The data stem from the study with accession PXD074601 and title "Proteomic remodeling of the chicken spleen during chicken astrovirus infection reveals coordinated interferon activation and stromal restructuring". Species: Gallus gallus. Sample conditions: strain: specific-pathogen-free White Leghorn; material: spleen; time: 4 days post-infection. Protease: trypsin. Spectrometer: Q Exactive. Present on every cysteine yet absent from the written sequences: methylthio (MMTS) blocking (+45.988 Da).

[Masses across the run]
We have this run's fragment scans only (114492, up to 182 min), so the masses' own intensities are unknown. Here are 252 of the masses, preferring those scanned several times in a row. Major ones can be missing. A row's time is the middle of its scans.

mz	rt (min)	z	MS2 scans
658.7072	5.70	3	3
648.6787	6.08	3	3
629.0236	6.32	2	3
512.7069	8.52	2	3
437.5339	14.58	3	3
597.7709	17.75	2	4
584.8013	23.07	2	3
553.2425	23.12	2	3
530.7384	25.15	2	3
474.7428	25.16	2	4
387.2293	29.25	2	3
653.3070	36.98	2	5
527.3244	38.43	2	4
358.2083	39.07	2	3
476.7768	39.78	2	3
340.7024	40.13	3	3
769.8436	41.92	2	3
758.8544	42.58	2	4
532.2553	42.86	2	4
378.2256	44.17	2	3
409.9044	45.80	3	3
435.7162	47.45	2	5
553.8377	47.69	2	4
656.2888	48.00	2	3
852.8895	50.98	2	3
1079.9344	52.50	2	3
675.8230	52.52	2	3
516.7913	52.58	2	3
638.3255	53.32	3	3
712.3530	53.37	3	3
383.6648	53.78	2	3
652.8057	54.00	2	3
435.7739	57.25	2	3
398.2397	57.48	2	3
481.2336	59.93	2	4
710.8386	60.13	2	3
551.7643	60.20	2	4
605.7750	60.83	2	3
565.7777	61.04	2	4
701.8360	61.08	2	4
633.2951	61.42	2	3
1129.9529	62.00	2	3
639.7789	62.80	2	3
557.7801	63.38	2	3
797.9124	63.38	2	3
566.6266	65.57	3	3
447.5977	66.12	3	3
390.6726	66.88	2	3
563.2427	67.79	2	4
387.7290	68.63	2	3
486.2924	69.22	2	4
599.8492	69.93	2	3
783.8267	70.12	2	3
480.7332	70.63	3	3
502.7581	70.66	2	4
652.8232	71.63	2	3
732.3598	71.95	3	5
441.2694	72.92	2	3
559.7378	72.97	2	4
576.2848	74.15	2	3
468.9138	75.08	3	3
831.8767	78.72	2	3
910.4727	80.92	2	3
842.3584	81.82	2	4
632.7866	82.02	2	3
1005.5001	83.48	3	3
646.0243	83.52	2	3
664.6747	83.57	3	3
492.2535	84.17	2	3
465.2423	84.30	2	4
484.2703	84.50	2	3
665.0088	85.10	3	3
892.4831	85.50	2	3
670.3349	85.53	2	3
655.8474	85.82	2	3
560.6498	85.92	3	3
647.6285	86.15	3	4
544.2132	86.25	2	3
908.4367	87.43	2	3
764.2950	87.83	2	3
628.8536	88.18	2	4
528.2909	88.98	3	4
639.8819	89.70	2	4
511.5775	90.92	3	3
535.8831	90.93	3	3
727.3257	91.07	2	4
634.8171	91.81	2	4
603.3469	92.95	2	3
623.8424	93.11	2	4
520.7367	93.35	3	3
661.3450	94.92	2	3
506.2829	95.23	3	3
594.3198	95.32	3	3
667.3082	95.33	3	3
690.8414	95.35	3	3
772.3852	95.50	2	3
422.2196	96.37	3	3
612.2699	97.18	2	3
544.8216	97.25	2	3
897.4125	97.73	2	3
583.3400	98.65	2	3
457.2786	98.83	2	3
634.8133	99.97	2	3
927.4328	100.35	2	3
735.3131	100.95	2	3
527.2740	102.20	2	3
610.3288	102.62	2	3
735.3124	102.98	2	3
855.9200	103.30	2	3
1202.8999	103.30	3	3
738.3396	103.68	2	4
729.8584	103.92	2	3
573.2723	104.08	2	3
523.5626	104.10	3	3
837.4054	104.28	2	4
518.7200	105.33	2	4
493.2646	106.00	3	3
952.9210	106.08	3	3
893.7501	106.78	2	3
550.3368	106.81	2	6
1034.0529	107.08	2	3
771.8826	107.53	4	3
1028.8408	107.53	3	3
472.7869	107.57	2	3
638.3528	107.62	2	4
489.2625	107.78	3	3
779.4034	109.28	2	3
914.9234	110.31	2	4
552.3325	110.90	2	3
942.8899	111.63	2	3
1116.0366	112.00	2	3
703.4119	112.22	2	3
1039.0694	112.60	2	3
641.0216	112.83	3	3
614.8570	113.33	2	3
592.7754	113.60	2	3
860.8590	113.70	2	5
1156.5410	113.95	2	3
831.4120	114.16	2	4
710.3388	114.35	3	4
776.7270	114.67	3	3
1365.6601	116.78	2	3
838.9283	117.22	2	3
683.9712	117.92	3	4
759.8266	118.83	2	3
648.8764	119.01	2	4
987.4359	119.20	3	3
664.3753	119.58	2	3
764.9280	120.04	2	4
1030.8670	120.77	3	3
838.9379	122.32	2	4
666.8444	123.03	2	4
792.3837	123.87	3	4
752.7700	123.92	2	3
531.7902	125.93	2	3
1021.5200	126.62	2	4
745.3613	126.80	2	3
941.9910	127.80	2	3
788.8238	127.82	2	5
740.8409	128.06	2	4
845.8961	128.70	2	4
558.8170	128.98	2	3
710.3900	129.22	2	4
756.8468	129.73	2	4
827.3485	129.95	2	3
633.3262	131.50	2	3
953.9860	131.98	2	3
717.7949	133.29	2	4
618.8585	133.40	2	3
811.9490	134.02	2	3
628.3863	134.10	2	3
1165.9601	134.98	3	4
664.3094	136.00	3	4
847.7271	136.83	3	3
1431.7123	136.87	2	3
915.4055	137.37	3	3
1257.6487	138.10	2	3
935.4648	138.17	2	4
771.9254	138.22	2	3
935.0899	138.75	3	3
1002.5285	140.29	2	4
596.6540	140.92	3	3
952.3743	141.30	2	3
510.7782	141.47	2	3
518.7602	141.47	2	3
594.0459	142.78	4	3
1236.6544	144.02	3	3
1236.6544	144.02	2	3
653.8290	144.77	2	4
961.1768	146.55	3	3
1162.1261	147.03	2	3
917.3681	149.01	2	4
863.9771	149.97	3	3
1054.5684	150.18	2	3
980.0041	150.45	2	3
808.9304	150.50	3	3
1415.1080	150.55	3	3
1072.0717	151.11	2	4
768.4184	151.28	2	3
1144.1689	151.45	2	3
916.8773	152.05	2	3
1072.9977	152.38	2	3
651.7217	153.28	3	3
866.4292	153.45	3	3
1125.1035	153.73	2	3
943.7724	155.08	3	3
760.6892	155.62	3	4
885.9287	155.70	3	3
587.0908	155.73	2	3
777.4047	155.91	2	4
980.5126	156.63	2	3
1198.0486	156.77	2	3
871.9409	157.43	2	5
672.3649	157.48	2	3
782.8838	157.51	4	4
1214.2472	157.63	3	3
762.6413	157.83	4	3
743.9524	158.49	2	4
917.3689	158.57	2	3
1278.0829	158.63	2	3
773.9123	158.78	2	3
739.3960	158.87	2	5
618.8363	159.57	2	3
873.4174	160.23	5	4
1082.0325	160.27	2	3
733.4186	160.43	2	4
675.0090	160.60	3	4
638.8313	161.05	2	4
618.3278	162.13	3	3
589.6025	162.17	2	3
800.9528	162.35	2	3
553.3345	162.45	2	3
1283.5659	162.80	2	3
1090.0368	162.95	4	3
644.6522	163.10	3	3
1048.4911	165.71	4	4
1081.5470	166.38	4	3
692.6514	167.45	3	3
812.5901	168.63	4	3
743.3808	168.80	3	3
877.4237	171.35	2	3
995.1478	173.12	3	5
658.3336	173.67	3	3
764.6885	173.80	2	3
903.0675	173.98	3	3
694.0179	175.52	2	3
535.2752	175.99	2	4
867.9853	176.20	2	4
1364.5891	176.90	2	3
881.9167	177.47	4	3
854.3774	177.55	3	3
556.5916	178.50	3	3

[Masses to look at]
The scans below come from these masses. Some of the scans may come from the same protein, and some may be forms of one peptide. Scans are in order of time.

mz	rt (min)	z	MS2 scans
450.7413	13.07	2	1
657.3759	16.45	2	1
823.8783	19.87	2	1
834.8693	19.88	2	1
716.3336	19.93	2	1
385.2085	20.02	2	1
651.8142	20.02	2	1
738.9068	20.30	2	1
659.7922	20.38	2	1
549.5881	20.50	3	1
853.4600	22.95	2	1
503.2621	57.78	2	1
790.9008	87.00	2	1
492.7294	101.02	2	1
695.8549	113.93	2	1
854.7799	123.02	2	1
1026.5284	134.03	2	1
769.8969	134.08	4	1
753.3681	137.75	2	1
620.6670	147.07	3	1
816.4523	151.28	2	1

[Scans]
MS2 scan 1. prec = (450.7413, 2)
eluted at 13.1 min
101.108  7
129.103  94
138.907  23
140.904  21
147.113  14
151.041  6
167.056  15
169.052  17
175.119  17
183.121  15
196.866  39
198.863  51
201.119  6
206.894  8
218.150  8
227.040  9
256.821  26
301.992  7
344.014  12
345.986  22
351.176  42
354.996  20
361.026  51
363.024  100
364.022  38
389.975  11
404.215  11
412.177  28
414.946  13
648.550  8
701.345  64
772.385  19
Assignment: KAPAEGEAK (prob. 85%)
Source protein: Non-histone chromosomal protein HMG-14A (P12902)
Matched peaks:
129.10: y1-H2O
701.35: y7
351.18: y7^2+
772.39: y8
147.11: y1
404.22: y4
218.15: y2
101.11: a1

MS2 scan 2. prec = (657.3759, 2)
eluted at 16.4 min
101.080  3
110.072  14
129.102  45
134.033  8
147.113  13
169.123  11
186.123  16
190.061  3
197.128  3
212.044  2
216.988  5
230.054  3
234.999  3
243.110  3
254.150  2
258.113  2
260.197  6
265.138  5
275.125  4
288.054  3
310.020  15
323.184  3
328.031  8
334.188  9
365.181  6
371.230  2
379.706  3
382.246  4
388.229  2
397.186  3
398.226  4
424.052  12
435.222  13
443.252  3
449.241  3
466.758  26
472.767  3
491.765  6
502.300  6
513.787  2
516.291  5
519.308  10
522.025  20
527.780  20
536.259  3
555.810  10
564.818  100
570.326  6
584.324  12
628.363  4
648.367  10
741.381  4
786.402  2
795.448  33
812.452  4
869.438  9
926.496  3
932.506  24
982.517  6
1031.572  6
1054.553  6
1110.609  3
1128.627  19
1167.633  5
Assignment: GKPVHHGVNQLK (prob. 99%)
Source protein: Large ribosomal subunit protein eL15 (RPL15, P51417)
Matched peaks:
564.82: y10^2+
129.10: y1-H2O
795.45: y7
466.76: y8^2+
932.51: y8
527.78: b10^2+
1128.63: y10
186.12: b2
110.07: immonium H
147.11: y1
584.32: b11^2+
519.31: b5
648.37: precursor-H2O^2+
334.19: PVH internal
260.20: y2
1031.57: y9
1054.55: b10
502.30: y4
516.29: y9^2+
1167.63: b11
398.23: y7^2+
812.45: b8
275.13: HH internal
382.25: b4
926.50: b9
197.13: PV internal
243.11: NQ internal
371.23: y3-NH3

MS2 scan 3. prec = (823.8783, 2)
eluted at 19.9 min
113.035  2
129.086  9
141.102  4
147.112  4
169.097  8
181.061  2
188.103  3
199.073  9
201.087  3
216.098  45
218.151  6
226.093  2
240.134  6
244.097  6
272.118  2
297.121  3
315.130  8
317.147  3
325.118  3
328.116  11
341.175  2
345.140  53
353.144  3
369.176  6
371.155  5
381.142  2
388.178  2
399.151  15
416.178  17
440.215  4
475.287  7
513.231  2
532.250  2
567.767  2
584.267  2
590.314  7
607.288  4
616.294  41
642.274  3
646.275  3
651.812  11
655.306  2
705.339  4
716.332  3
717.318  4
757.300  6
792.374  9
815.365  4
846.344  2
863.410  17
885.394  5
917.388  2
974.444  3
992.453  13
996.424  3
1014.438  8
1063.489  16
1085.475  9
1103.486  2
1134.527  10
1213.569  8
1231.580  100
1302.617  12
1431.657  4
Assignment: TNEAPAAEASDDKEAK (prob. 99%)
Source protein: Non-histone chromosomal protein HMG-14A (P12902)
Matched peaks:
1231.58: y12
345.14: b3
216.10: b2
616.29: y12^2+
416.18: b4
863.41: y8
1063.49: y10
399.15: b4-NH3
992.45: y9
1302.62: y13
651.81: y13^2+
328.12: b3-NH3
1134.53: y11
792.37: y7
199.07: b2-NH3
1213.57: y12-H2O
169.10: AP internal
315.13: NEA internal
590.31: y5
475.29: y4
369.18: EAPA internal
218.15: y2
240.13: APA internal
1431.66: y14
141.10: AP-CO internal
147.11: y1
440.22: PAAEA internal
815.37: precursor-NH3^2+
705.34: y6
607.29: y12-H2O^2+
317.15: a3
201.09: EA internal
642.27: b13-NH3^2+
297.12: NEA-H2O internal
974.44: y9-H2O
188.10: a2
716.33: y14^2+
567.77: y11^2+
532.25: y10^2+
655.31: b7
513.23: b5
584.27: b6

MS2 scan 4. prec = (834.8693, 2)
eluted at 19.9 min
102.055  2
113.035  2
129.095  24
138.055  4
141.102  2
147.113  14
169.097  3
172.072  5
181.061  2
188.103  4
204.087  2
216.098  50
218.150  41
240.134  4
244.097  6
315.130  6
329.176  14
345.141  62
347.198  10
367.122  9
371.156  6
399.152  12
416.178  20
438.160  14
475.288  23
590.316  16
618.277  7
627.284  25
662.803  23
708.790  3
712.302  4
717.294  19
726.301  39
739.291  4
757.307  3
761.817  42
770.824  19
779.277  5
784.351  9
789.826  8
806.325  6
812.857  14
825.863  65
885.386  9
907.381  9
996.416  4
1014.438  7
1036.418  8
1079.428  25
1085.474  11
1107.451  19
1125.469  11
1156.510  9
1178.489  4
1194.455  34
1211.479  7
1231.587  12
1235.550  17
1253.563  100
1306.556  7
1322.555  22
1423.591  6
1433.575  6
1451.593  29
Against scan 3, the neutral mass is about 21.98 Da heavier. Recurring here: scan 3's b2, b3, b4, y1, y2, y4 and y5. Moved by the same mass: that scan's y8 to 885.39, y9 to 1014.44, y10 to 1085.47, y11 to 1156.51, y12 to 1253.56.
Assignment: TNEAPAAEASDDKEAK + a sodium ion in place of a proton (+21.982 Da) (site open) (prob. 90%)
Source protein: Non-histone chromosomal protein HMG-14A (P12902)
Matched peaks:
1253.56: y12
825.86: precursor-H2O^2+
345.14: b3
216.10: b2
761.82: b15^2+
218.15: y2
726.30: b14^2+
1194.46: b12
1451.59: b14
1079.43: b11
627.28: y12^2+
475.29: y4
662.80: y13^2+
1322.56: b13
416.18: b4
717.29: b14-H2O^2+
1235.55: y12-H2O
590.32: y5
147.11: y1
399.15: b4-NH3
1085.47: y10
885.39: y8
784.35: b8
1156.51: y11
618.28: y12-H2O^2+
1014.44: y9
1423.59: a14
315.13: NEA internal
1433.58: b14-H2O
188.10: a2
240.13: APA internal
169.10: AP internal
141.10: AP-CO internal
102.06: immonium E

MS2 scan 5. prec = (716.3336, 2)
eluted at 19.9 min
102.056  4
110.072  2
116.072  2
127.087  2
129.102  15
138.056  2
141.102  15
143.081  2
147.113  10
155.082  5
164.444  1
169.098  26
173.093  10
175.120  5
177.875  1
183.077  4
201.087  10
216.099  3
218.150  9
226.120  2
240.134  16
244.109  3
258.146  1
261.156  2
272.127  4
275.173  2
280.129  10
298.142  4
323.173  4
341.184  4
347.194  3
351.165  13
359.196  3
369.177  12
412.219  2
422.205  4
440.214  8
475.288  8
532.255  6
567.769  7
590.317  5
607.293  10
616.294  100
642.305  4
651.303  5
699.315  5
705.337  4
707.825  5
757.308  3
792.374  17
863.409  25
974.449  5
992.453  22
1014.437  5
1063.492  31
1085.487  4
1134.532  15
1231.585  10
Compared with scan 3, the neutral mass is about 215.09 Da lighter. Shared peaks include scan 3's y8, y9, y10, y10^2+, y11, y11^2+, y12 and y12^2+. Shifted by that mass: scan 3's b4 to 201.09 (b2 here), b5 to 298.14 (b3 here), b6 to 369.18 (b4 here), b7 to 440.21 (b5 here).
Assignment: EAPAAEASDDKEAK (prob. 99%)
Source protein: Non-histone chromosomal protein HMG-14A (P12902)
Matched peaks:
616.29: y12^2+
1063.49: y10
169.10: AP internal
863.41: y8
992.45: y9
792.37: y7
240.13: APA internal
129.10: y1-H2O
1134.53: y11
141.10: AP-CO internal
351.17: b4-H2O
369.18: b4
147.11: y1
607.29: y12-H2O^2+
280.13: b3-H2O
201.09: b2
173.09: a2
1231.59: y12
218.15: y2
475.29: y4
440.21: b5
567.77: y11^2+
532.26: y10^2+
590.32: y5
974.45: y9-H2O
707.83: precursor-NH3^2+
422.21: b5-H2O
102.06: a1
1085.49: b11
183.08: b2-H2O
705.34: y6
341.18: a4
298.14: b3
347.19: y3
143.08: AA internal
412.22: a5
258.15: KE internal

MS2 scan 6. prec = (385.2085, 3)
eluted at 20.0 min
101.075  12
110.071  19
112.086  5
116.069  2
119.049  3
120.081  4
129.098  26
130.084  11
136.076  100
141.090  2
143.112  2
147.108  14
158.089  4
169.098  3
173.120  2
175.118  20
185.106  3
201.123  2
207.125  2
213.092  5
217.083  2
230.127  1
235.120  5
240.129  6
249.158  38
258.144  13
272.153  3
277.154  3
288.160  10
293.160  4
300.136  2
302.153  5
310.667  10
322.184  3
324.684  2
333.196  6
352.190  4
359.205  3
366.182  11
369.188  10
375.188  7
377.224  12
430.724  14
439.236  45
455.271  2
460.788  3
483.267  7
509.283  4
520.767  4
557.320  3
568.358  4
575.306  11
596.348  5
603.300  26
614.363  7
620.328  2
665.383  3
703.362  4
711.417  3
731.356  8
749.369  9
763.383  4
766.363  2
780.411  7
Assignment: LYPDRPHQK (prob. 99%)
Source protein: Ubiquitin carboxyl-terminal hydrolase 7 (USP7, Q6U7I1)
Matched peaks:
136.08: immonium Y
439.24: y7^2+
249.16: a2
603.30: PDRPH internal
110.07: immonium H
430.72: y7-NH3^2+
258.14: y2-NH3
130.08: y1-NH3
369.19: PDR internal
731.36: PDRPHQ internal
780.41: y6
333.20: y5^2+
112.09: immonium R-NH3
235.12: PH internal
763.38: y6-NH3
520.77: y8^2+
293.16: y7^3+
509.28: y4
277.15: b2
665.38: y5
207.13: PH-CO internal
324.68: y5-NH3^2+

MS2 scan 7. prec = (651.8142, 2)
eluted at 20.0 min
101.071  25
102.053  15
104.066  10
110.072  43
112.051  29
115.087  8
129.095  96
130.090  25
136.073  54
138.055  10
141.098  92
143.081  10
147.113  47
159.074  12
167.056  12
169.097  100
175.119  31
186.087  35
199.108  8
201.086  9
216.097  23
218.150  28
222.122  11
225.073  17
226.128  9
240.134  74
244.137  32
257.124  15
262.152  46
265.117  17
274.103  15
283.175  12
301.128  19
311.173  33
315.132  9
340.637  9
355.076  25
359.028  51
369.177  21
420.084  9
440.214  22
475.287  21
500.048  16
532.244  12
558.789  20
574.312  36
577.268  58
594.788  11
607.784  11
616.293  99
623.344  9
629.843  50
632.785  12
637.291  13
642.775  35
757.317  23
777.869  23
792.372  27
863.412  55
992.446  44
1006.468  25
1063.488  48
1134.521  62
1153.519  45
Against scan 5, the neutral mass is about 129.04 Da lighter. The peaks in common include that scan's y4, y7, y8, y9, y10, y10^2+, y11 and y12^2+. Moved by the same mass: that scan's b3 to 169.10 (b2 here), b4 to 240.13 (b3 here), b5 to 311.17 (b4 here).
Assignment: APAAEASDDKEAK (prob. 99%)
Source protein: Non-histone chromosomal protein HMG-14A (P12902)
Matched peaks:
169.10: b2
616.29: y12^2+
240.13: b3
1134.52: y11
863.41: y8
1063.49: y10
147.11: y1
992.45: y9
311.17: b4
218.15: y2
792.37: y7
440.21: b5
369.18: PAAE internal
475.29: y4
102.05: immonium E
274.10: ASD internal
532.24: y10^2+
283.18: a4
222.12: b3-H2O
607.78: y12-NH3^2+

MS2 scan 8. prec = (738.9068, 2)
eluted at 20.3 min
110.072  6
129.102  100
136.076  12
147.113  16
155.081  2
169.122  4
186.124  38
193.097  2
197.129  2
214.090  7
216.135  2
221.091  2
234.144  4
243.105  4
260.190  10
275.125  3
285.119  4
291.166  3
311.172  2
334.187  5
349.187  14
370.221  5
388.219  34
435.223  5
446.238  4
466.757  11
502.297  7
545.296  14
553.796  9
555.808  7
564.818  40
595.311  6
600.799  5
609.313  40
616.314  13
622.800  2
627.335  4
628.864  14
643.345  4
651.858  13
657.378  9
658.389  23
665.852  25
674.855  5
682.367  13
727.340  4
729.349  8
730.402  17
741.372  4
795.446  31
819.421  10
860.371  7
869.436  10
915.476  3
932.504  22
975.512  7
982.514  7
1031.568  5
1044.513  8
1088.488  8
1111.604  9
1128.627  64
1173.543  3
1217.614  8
Compared with scan 2, this peptide measures about 163.06 Da heavier. Shared peaks include that scan's y1, y4, y7, y8, y8^2+, y9, y10 and y10^2+. Moved by the same mass, divided by the ion's charge: scan 2's b2 to 349.19 (b3 here), b5 to 682.37 (b6 here), b8 to 975.51 (b9 here), b10 to 1217.61 (b11 here), b10^2+ to 609.31 (b11^2+ here).
Assignment: YGKPVHHGVNQLK (prob. 99%)
Source protein: Large ribosomal subunit protein eL15 (RPL15, P51417)
Matched peaks:
129.10: y1-H2O
1128.63: y10
609.31: b11^2+
564.82: y10^2+
186.12: GK internal
795.45: y7
665.85: b12^2+
658.39: y6
932.50: y8
730.40: precursor-NH3^2+
147.11: y1
349.19: b3
628.86: y11^2+
682.37: b6
136.08: immonium Y
466.76: y8^2+
819.42: b7
657.38: y12^2+
1111.60: y10-NH3
1217.61: b11
502.30: y4
975.51: b9
110.07: immonium H
1031.57: y9
334.19: PVH internal
600.80: b11-NH3^2+
627.34: PVHHGV internal
446.24: b4
915.48: y8-NH3
275.13: HH internal
197.13: PV internal
221.09: b2
193.10: a2

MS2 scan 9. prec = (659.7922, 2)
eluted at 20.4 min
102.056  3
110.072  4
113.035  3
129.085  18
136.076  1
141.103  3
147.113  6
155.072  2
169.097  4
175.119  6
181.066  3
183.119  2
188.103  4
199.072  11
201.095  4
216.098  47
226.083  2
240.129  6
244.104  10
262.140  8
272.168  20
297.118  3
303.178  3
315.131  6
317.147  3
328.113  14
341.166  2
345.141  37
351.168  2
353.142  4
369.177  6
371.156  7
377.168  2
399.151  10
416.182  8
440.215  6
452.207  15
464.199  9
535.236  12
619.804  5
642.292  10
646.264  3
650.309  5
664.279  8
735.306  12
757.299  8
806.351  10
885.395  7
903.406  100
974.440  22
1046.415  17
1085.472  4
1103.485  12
Compared with scan 3, the neutral mass is about 328.17 Da lighter. Shared peaks include scan 3's b2, b3, b4 and y1. Shifted by that mass: that scan's y5 to 262.14 (y2 here), y6 to 377.17 (y3 here), y7 to 464.20 (y4 here), y8 to 535.24 (y5 here), y9 to 664.28 (y6 here).
Assignment: TNEAPAAEASDDK (prob. 99%)
Source protein: Non-histone chromosomal protein HMG-14A (P12902)
Matched peaks:
903.41: y9
216.10: b2
345.14: b3
974.44: y10
452.21: y9^2+
328.11: b3-NH3
1103.49: y11
535.24: y5
199.07: b2-NH3
399.15: b4-NH3
806.35: y8
464.20: y4
416.18: b4
664.28: y6
262.14: y2
885.40: y9-H2O
315.13: NEA internal
440.22: PAAEA internal
147.11: y1
369.18: EAPA internal
169.10: AP internal
188.10: a2
1085.47: y11-H2O
297.12: NEA-H2O internal
141.10: AP-CO internal
102.06: immonium E
646.26: y6-H2O
317.15: a3
377.17: y3

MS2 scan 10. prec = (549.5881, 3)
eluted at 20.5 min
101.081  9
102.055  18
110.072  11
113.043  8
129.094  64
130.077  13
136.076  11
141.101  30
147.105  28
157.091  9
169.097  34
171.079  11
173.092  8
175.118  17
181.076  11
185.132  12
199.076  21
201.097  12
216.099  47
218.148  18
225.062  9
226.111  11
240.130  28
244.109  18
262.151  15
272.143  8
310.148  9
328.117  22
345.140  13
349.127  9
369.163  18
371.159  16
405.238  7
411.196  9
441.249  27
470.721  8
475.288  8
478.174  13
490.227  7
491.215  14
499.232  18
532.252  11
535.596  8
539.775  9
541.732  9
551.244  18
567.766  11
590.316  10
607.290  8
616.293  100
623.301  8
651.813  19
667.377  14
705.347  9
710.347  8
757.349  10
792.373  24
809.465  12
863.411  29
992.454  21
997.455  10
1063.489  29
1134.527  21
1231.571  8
The same neutral mass as scan 3, in a different charge state. Recurring here: scan 3's y9, y10, y10^2+, y11, y11^2+, y12, y12^2+ and y13^2+.
Assignment: TNEAPAAEASDDKEAK (prob. 99%)
Source protein: Non-histone chromosomal protein HMG-14A (P12902)
Matched peaks:
616.29: y12^2+
216.10: b2
863.41: y8
1063.49: y10
792.37: y7
328.12: b3-NH3
992.45: y9
1134.53: y11
651.81: y13^2+
218.15: y2
102.06: immonium E
345.14: b3
532.25: y10^2+
567.77: y11^2+
590.32: y5
705.35: y6
475.29: y4
607.29: y12-H2O^2+
1231.57: y12

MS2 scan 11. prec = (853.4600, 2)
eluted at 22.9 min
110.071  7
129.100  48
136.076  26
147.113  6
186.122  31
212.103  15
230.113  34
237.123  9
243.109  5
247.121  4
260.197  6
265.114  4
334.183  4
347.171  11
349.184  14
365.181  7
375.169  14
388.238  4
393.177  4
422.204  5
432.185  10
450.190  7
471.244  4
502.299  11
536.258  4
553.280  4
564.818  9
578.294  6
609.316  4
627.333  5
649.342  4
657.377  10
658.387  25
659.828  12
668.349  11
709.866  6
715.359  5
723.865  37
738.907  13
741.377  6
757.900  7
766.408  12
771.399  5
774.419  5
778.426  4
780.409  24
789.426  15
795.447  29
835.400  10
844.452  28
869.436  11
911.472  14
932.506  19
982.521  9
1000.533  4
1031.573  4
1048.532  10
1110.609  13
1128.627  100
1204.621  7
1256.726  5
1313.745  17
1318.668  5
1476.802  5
Compared with scan 8, the neutral mass is about 229.11 Da heavier. Recurring here: scan 8's y4, y6, y7, y8, y9, y10, y10^2+ and y12^2+. Shifted by that mass, divided by the ion's charge: scan 8's b3 to 578.29 (b6 here), b6 to 911.47 (b9 here), b7 to 1048.53 (b10 here), b9 to 1204.62 (b12 here), b11^2+ to 723.87 (b14^2+ here).
Assignment: GATYGKPVHHGVNQLK (prob. 99%)
Source protein: Large ribosomal subunit protein eL15 (RPL15, P51417)
Matched peaks:
1128.63: y10
723.87: b14^2+
230.11: b3
186.12: GK internal
795.45: y7
844.45: precursor-H2O^2+
136.08: immonium Y
658.39: y6
780.41: b15^2+
932.51: y8
1313.75: y12
789.43: y14^2+
212.10: b3-H2O
375.17: b4-H2O
911.47: b9
738.91: y13^2+
502.30: y4
657.38: y12^2+
1048.53: b10
432.19: b5-H2O
564.82: y10^2+
365.18: a4
110.07: immonium H
1204.62: b12
147.11: y1
260.20: y2
578.29: b6
1318.67: b13
243.11: NQ internal
771.40: b15-H2O^2+
774.42: b8
1256.73: y11
1476.80: y13
627.33: PVHHGV internal
471.24: PVHH internal
393.18: b4
1031.57: y9
553.28: b11^2+
778.43: y7-NH3

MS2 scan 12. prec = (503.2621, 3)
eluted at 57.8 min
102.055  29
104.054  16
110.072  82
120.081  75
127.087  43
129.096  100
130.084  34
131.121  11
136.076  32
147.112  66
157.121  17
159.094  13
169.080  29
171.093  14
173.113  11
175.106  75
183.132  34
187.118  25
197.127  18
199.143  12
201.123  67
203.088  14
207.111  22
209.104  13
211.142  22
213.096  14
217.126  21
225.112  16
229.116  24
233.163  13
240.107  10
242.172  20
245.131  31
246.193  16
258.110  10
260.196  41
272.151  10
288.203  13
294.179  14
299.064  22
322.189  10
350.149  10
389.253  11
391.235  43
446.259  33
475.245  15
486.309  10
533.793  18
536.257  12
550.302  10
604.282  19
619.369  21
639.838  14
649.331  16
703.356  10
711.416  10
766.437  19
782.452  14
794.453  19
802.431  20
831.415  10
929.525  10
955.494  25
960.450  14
Assignment: VEPDHFAHLSNLK with an M+1 precursor (prob. 99%)
Source protein: Leucine rich repeat containing 15 (LRRC15, A0A8V0YPS3)
Matched peaks:
110.07: immonium H
120.08: immonium F
201.12: a2
147.11: y1
260.20: y2
130.08: y1-NH3
102.06: immonium E
229.12: b2
533.79: y9^2+
639.84: y11^2+
782.45: y7
322.19: AHL internal
711.42: y6
929.53: y8
350.15: PDH internal

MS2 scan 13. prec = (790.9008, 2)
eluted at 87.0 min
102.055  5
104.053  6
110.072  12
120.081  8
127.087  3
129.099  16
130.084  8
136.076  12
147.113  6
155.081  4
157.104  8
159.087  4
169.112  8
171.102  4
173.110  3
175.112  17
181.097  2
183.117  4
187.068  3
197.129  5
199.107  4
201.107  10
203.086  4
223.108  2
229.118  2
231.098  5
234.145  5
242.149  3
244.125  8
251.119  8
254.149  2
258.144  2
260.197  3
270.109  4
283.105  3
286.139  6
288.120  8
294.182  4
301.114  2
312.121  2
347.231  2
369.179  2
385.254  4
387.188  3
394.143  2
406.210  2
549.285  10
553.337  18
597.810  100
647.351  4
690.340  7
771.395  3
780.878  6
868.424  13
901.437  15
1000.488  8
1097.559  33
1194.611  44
Assignment: VGETPPVCAQPAPLR (prob. 99%)
Source protein: Leucine rich repeat containing 15 (LRRC15, A0A8V0YPS3)
Matched peaks:
597.81: y11^2+
1194.61: y11
1097.56: y10
901.44: y8
549.29: y10^2+
288.12: GET internal
286.14: b3
102.06: immonium E
197.13: PV internal
231.10: ET internal
294.18: PPV internal
199.11: TP internal
270.11: GET-H2O internal
385.25: y3
387.19: b4
369.18: b4-H2O
181.10: TP-H2O internal
258.14: a3

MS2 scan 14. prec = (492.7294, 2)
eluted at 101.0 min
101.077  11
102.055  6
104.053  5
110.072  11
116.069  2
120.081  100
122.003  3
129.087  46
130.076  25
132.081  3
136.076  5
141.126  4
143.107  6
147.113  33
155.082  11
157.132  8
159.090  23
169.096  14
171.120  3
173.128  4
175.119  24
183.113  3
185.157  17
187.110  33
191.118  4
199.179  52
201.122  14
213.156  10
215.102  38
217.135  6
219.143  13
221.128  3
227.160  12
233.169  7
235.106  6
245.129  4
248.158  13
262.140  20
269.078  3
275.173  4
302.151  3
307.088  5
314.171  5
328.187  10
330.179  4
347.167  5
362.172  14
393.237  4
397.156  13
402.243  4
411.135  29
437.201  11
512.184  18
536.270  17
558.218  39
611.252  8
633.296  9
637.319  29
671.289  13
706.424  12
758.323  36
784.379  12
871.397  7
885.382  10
Assignment: VDVIFCDK (prob. 99%)
Source protein: Ubiquitin carboxyl-terminal hydrolase 7 (USP7, Q6U7I1)
Matched peaks:
120.08: immonium F
215.10: b2
187.11: a2
147.11: y1
411.14: y3
262.14: y2
671.29: y5
885.38: y7
328.19: DVI internal
314.17: b3
Probably mixed in: IIFVDCTK (2+), giving y2 248.16, y3 397.16, y4 512.18, y5 611.25, y6 758.32

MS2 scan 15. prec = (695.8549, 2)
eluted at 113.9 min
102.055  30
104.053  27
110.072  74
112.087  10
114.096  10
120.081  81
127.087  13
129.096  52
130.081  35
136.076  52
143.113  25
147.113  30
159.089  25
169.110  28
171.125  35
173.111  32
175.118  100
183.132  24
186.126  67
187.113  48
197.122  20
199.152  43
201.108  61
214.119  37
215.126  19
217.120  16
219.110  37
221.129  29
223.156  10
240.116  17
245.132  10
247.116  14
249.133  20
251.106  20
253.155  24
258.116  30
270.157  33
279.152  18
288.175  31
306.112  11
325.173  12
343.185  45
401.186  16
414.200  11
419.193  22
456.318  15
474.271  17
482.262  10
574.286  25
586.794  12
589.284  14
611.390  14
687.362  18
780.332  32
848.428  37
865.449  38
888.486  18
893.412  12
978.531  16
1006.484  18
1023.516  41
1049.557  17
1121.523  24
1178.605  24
Assignment: IRDLLPVMCER (prob. 90%)
Source protein: Ubiquitin carboxyl-terminal hydrolase 7 (USP7, Q6U7I1)
Matched peaks:
175.12: y1
780.33: y6
102.06: immonium E
104.05: immonium M
1121.52: y9
1006.48: y8
611.39: b5
893.41: y7
112.09: immonium R-NH3

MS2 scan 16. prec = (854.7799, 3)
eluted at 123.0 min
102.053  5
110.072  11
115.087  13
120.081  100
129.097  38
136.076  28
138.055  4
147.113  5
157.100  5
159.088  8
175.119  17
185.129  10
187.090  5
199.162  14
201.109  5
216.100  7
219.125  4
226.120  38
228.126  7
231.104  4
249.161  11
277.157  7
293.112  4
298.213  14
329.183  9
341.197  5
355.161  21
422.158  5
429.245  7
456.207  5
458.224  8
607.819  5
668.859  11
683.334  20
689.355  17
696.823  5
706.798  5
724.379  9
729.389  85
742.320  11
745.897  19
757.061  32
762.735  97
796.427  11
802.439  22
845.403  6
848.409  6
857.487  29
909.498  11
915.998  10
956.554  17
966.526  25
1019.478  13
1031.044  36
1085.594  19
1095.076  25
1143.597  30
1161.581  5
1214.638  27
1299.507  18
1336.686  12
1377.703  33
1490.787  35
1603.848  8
Assignment: AGFPQETNLILYEEVKPNLTER with an M+1 precursor (prob. 99%)
Source protein: Ubiquitin carboxyl-terminal hydrolase 7 (USP7, Q6U7I1)
Matched peaks:
120.08: immonium F
762.74: y19^3+
729.39: y6
226.12: PQ internal
1031.04: y17^2+
1490.79: y12
1377.70: y11
1143.60: y19^2+
857.49: y7
136.08: immonium Y
1214.64: y10
966.53: y16^2+
1095.08: y18^2+
802.44: y13^2+
355.16: PQE internal
683.33: PQETNL internal
1085.59: y9
745.90: y12^2+
689.36: y11^2+
175.12: y1
956.55: y8
249.16: LY-CO internal
916.00: y15^2+
329.18: TNL internal
458.22: ETNL internal
429.25: y7^2+
216.10: TN internal
277.16: LY internal
422.16: YEE internal
456.21: PQET internal
607.82: y10^2+
293.11: YE internal

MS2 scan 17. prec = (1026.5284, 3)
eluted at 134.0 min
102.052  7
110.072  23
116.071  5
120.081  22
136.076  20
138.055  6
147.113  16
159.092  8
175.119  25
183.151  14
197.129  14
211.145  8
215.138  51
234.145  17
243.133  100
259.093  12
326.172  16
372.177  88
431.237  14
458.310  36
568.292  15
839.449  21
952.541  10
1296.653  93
Assignment: IEEIPLDQVDIDKENEMLITVAHFHK with an M+1 precursor (prob. 90%)
Source protein: a variant or close relative of Ubiquitin carboxyl-terminal hydrolase 7 (USP7, Q6U7I1)
Matched peaks:
243.13: b2
1296.65: y22^2+
372.18: b3
215.14: a2
110.07: immonium H
120.08: immonium F
839.45: y7
147.11: y1
326.17: PLD internal
568.29: y4
431.24: y3
259.09: EE internal
952.54: y8
211.15: IP internal

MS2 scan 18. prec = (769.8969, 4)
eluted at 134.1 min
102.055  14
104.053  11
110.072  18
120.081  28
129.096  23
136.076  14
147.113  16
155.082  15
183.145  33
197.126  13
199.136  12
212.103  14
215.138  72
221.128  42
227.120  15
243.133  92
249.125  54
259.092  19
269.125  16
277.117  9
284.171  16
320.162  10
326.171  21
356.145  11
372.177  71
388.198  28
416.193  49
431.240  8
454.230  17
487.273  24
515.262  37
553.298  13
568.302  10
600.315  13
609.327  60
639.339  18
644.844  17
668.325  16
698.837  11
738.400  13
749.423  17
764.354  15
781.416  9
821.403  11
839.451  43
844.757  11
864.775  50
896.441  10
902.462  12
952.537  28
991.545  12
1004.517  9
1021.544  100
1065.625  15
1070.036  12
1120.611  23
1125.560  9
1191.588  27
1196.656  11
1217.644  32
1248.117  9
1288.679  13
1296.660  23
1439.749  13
Assignment: IEEIPLDQVDIDKENEMLITVAHFHK (prob. 99%)
Source protein: a variant or close relative of Ubiquitin carboxyl-terminal hydrolase 7 (USP7, Q6U7I1)
Matched peaks:
243.13: b2
215.14: a2
372.18: b3
864.78: y22^3+
839.45: y7
952.54: y8
120.08: immonium F
1191.59: y20^2+
1296.66: y22^2+
326.17: PLD internal
259.09: EE internal
110.07: immonium H
639.34: y5
454.23: PLDQ internal
284.17: y2
147.11: y1
668.33: PLDQVD internal
1065.63: y9
102.06: immonium E
553.30: PLDQV internal
1439.75: y12
738.40: y6
1070.04: y18^2+
902.46: y23^3+
1196.66: y10
104.05: immonium M
568.30: y4
1125.56: y19-NH3^2+
1248.12: y21^2+
431.24: y3
Probably mixed in: TFAPEEISAMVLTK (2+), giving b2 249.13, b3 320.16, y7 749.42, y9 991.55, y11 1217.64, y12 1288.68

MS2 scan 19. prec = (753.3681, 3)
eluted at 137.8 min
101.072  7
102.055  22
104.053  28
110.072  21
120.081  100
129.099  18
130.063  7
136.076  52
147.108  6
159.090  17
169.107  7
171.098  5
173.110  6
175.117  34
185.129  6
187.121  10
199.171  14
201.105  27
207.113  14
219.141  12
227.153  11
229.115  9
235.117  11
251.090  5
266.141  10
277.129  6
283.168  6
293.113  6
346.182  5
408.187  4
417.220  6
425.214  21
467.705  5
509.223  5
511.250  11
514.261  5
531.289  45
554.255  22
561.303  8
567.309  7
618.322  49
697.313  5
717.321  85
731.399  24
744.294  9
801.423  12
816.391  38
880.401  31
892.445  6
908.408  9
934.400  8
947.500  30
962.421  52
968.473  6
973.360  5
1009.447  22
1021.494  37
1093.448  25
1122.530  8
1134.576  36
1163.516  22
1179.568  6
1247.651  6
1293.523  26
Assignment: IIGVHQEDELLECLSPATSR with an M+2 precursor (prob. 90%)
Source protein: Ubiquitin carboxyl-terminal hydrolase 7 (USP7, Q6U7I1)
Matched peaks:
618.32: y6
531.29: y5
1021.49: b9
1134.58: b10
175.12: y1
880.40: y8
731.40: y7
102.06: immonium E
1009.45: y9
110.07: immonium H
511.25: b9^2+
1122.53: y10
1247.65: b11
892.45: b8
514.26: y5-NH3

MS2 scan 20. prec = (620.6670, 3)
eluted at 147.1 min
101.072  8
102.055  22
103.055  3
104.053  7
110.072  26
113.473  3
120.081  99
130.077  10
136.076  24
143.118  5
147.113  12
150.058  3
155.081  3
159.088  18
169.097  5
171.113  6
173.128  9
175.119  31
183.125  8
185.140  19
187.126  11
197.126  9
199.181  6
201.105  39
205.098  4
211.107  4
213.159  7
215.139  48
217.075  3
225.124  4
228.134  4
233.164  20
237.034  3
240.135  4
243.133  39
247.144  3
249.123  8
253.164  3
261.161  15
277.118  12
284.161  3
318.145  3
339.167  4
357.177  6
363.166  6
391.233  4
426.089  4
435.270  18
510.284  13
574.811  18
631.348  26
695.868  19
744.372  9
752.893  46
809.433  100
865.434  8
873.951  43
Assignment: LELNELEAIREDFLR (prob. 99%)
Source protein: TBC1 domain family member 2B (TBC1D2B, A0A8V0ZS67)
Matched peaks:
809.43: y13^2+
120.08: immonium F
215.14: a2
752.89: y12^2+
873.95: y14^2+
243.13: b2
175.12: y1
631.35: y10^2+
102.06: immonium E
233.16: FL-CO internal
695.87: y11^2+
435.27: y3
574.81: y9^2+
261.16: FL internal
510.28: y8^2+
744.37: y12-NH3^2+
865.43: y14-NH3^2+
357.18: ELN internal
225.12: b2-H2O
228.13: LN internal
339.17: ELN-H2O internal

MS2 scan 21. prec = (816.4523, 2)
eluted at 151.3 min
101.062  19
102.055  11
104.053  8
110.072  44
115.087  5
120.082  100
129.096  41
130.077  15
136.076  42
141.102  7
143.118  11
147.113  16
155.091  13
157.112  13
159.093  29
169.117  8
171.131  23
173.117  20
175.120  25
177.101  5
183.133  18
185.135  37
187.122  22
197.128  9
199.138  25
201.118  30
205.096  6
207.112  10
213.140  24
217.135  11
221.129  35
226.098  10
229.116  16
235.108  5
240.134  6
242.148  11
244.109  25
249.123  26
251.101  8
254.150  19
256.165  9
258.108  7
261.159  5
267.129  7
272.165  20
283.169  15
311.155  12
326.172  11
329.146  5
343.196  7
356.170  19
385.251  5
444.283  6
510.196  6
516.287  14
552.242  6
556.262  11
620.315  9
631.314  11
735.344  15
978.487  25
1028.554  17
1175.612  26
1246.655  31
Assignment: LTGIAFGDLNPFPLR with an M+1 precursor (prob. 80%)
Source protein: TBC1 domain family member 2B (TBC1D2B, A0A8V0ZS67), if the peptide is right
Matched peaks:
120.08: immonium F
1246.66: b12
1175.61: y10
175.12: y1
272.17: b3
254.15: b3-H2O
1028.55: y9
197.13: b2-H2O
385.25: b4

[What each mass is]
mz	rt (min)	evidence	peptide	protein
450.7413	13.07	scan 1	KAPAEGEAK	Non-histone chromosomal protein HMG-14A (P12902)
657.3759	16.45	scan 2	GKPVHHGVNQLK	RPL15
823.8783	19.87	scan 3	TNEAPAAEASDDKEAK	Non-histone chromosomal protein HMG-14A (P12902)
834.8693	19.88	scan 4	TNEAPAAEASDDKEAK with a sodium ion in place of a proton (+21.982 Da) (unlocalised)	Non-histone chromosomal protein HMG-14A (P12902)
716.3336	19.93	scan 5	EAPAAEASDDKEAK	Non-histone chromosomal protein HMG-14A (P12902)
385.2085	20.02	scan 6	LYPDRPHQK	USP7
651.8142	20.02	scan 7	APAAEASDDKEAK	Non-histone chromosomal protein HMG-14A (P12902)
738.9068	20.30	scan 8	YGKPVHHGVNQLK	RPL15
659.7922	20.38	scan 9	TNEAPAAEASDDK	Non-histone chromosomal protein HMG-14A (P12902)
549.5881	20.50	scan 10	TNEAPAAEASDDKEAK	Non-histone chromosomal protein HMG-14A (P12902)
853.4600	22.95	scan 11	GATYGKPVHHGVNQLK	RPL15
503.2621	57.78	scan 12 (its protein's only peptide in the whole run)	VEPDHFAHLSNLK with an M+1 precursor	LRRC15 (rests on one peptide)
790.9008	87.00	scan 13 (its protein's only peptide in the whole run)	VGETPPVCAQPAPLR	LRRC15 (rests on one peptide)
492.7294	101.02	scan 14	VDVIFCDK	USP7
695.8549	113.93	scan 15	IRDLLPVMCER	USP7
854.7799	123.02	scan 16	AGFPQETNLILYEEVKPNLTER with an M+1 precursor	USP7
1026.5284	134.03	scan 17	IEEIPLDQVDIDKENEMLITVAHFHK with an M+1 precursor	a variant or close relative of USP7
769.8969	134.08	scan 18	IEEIPLDQVDIDKENEMLITVAHFHK	a variant or close relative of USP7
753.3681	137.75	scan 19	IIGVHQEDELLECLSPATSR with an M+2 precursor	USP7
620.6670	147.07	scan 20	LELNELEAIREDFLR	TBC1D2B
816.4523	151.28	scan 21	LTGIAFGDLNPFPLR with an M+1 precursor (uncertain)	TBC1D2B, if the peptide is right

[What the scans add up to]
- Scans 1, 3, 4, 5, 7, 9 and 10: 5 peptides of Non-histone chromosomal protein HMG-14A (P12902). These scans cover residues 5-13 and 88-103 of its 105 residues.
- Scans 2, 8 and 11: 3 peptides of Large ribosomal subunit protein eL15 (RPL15, P51417). These scans cover residues 39-54 of its 165 residues.
- Scans 6, 14, 15, 16, 17, 18 and 19: 6 peptides of Ubiquitin carboxyl-terminal hydrolase 7 (USP7, Q6U7I1) or of its close relatives.
- Scans 12 and 13: 2 peptides of Leucine rich repeat containing 15 (LRRC15, A0A8V0YPS3). These scans cover residues 137-149 and 442-456 of its 563 residues.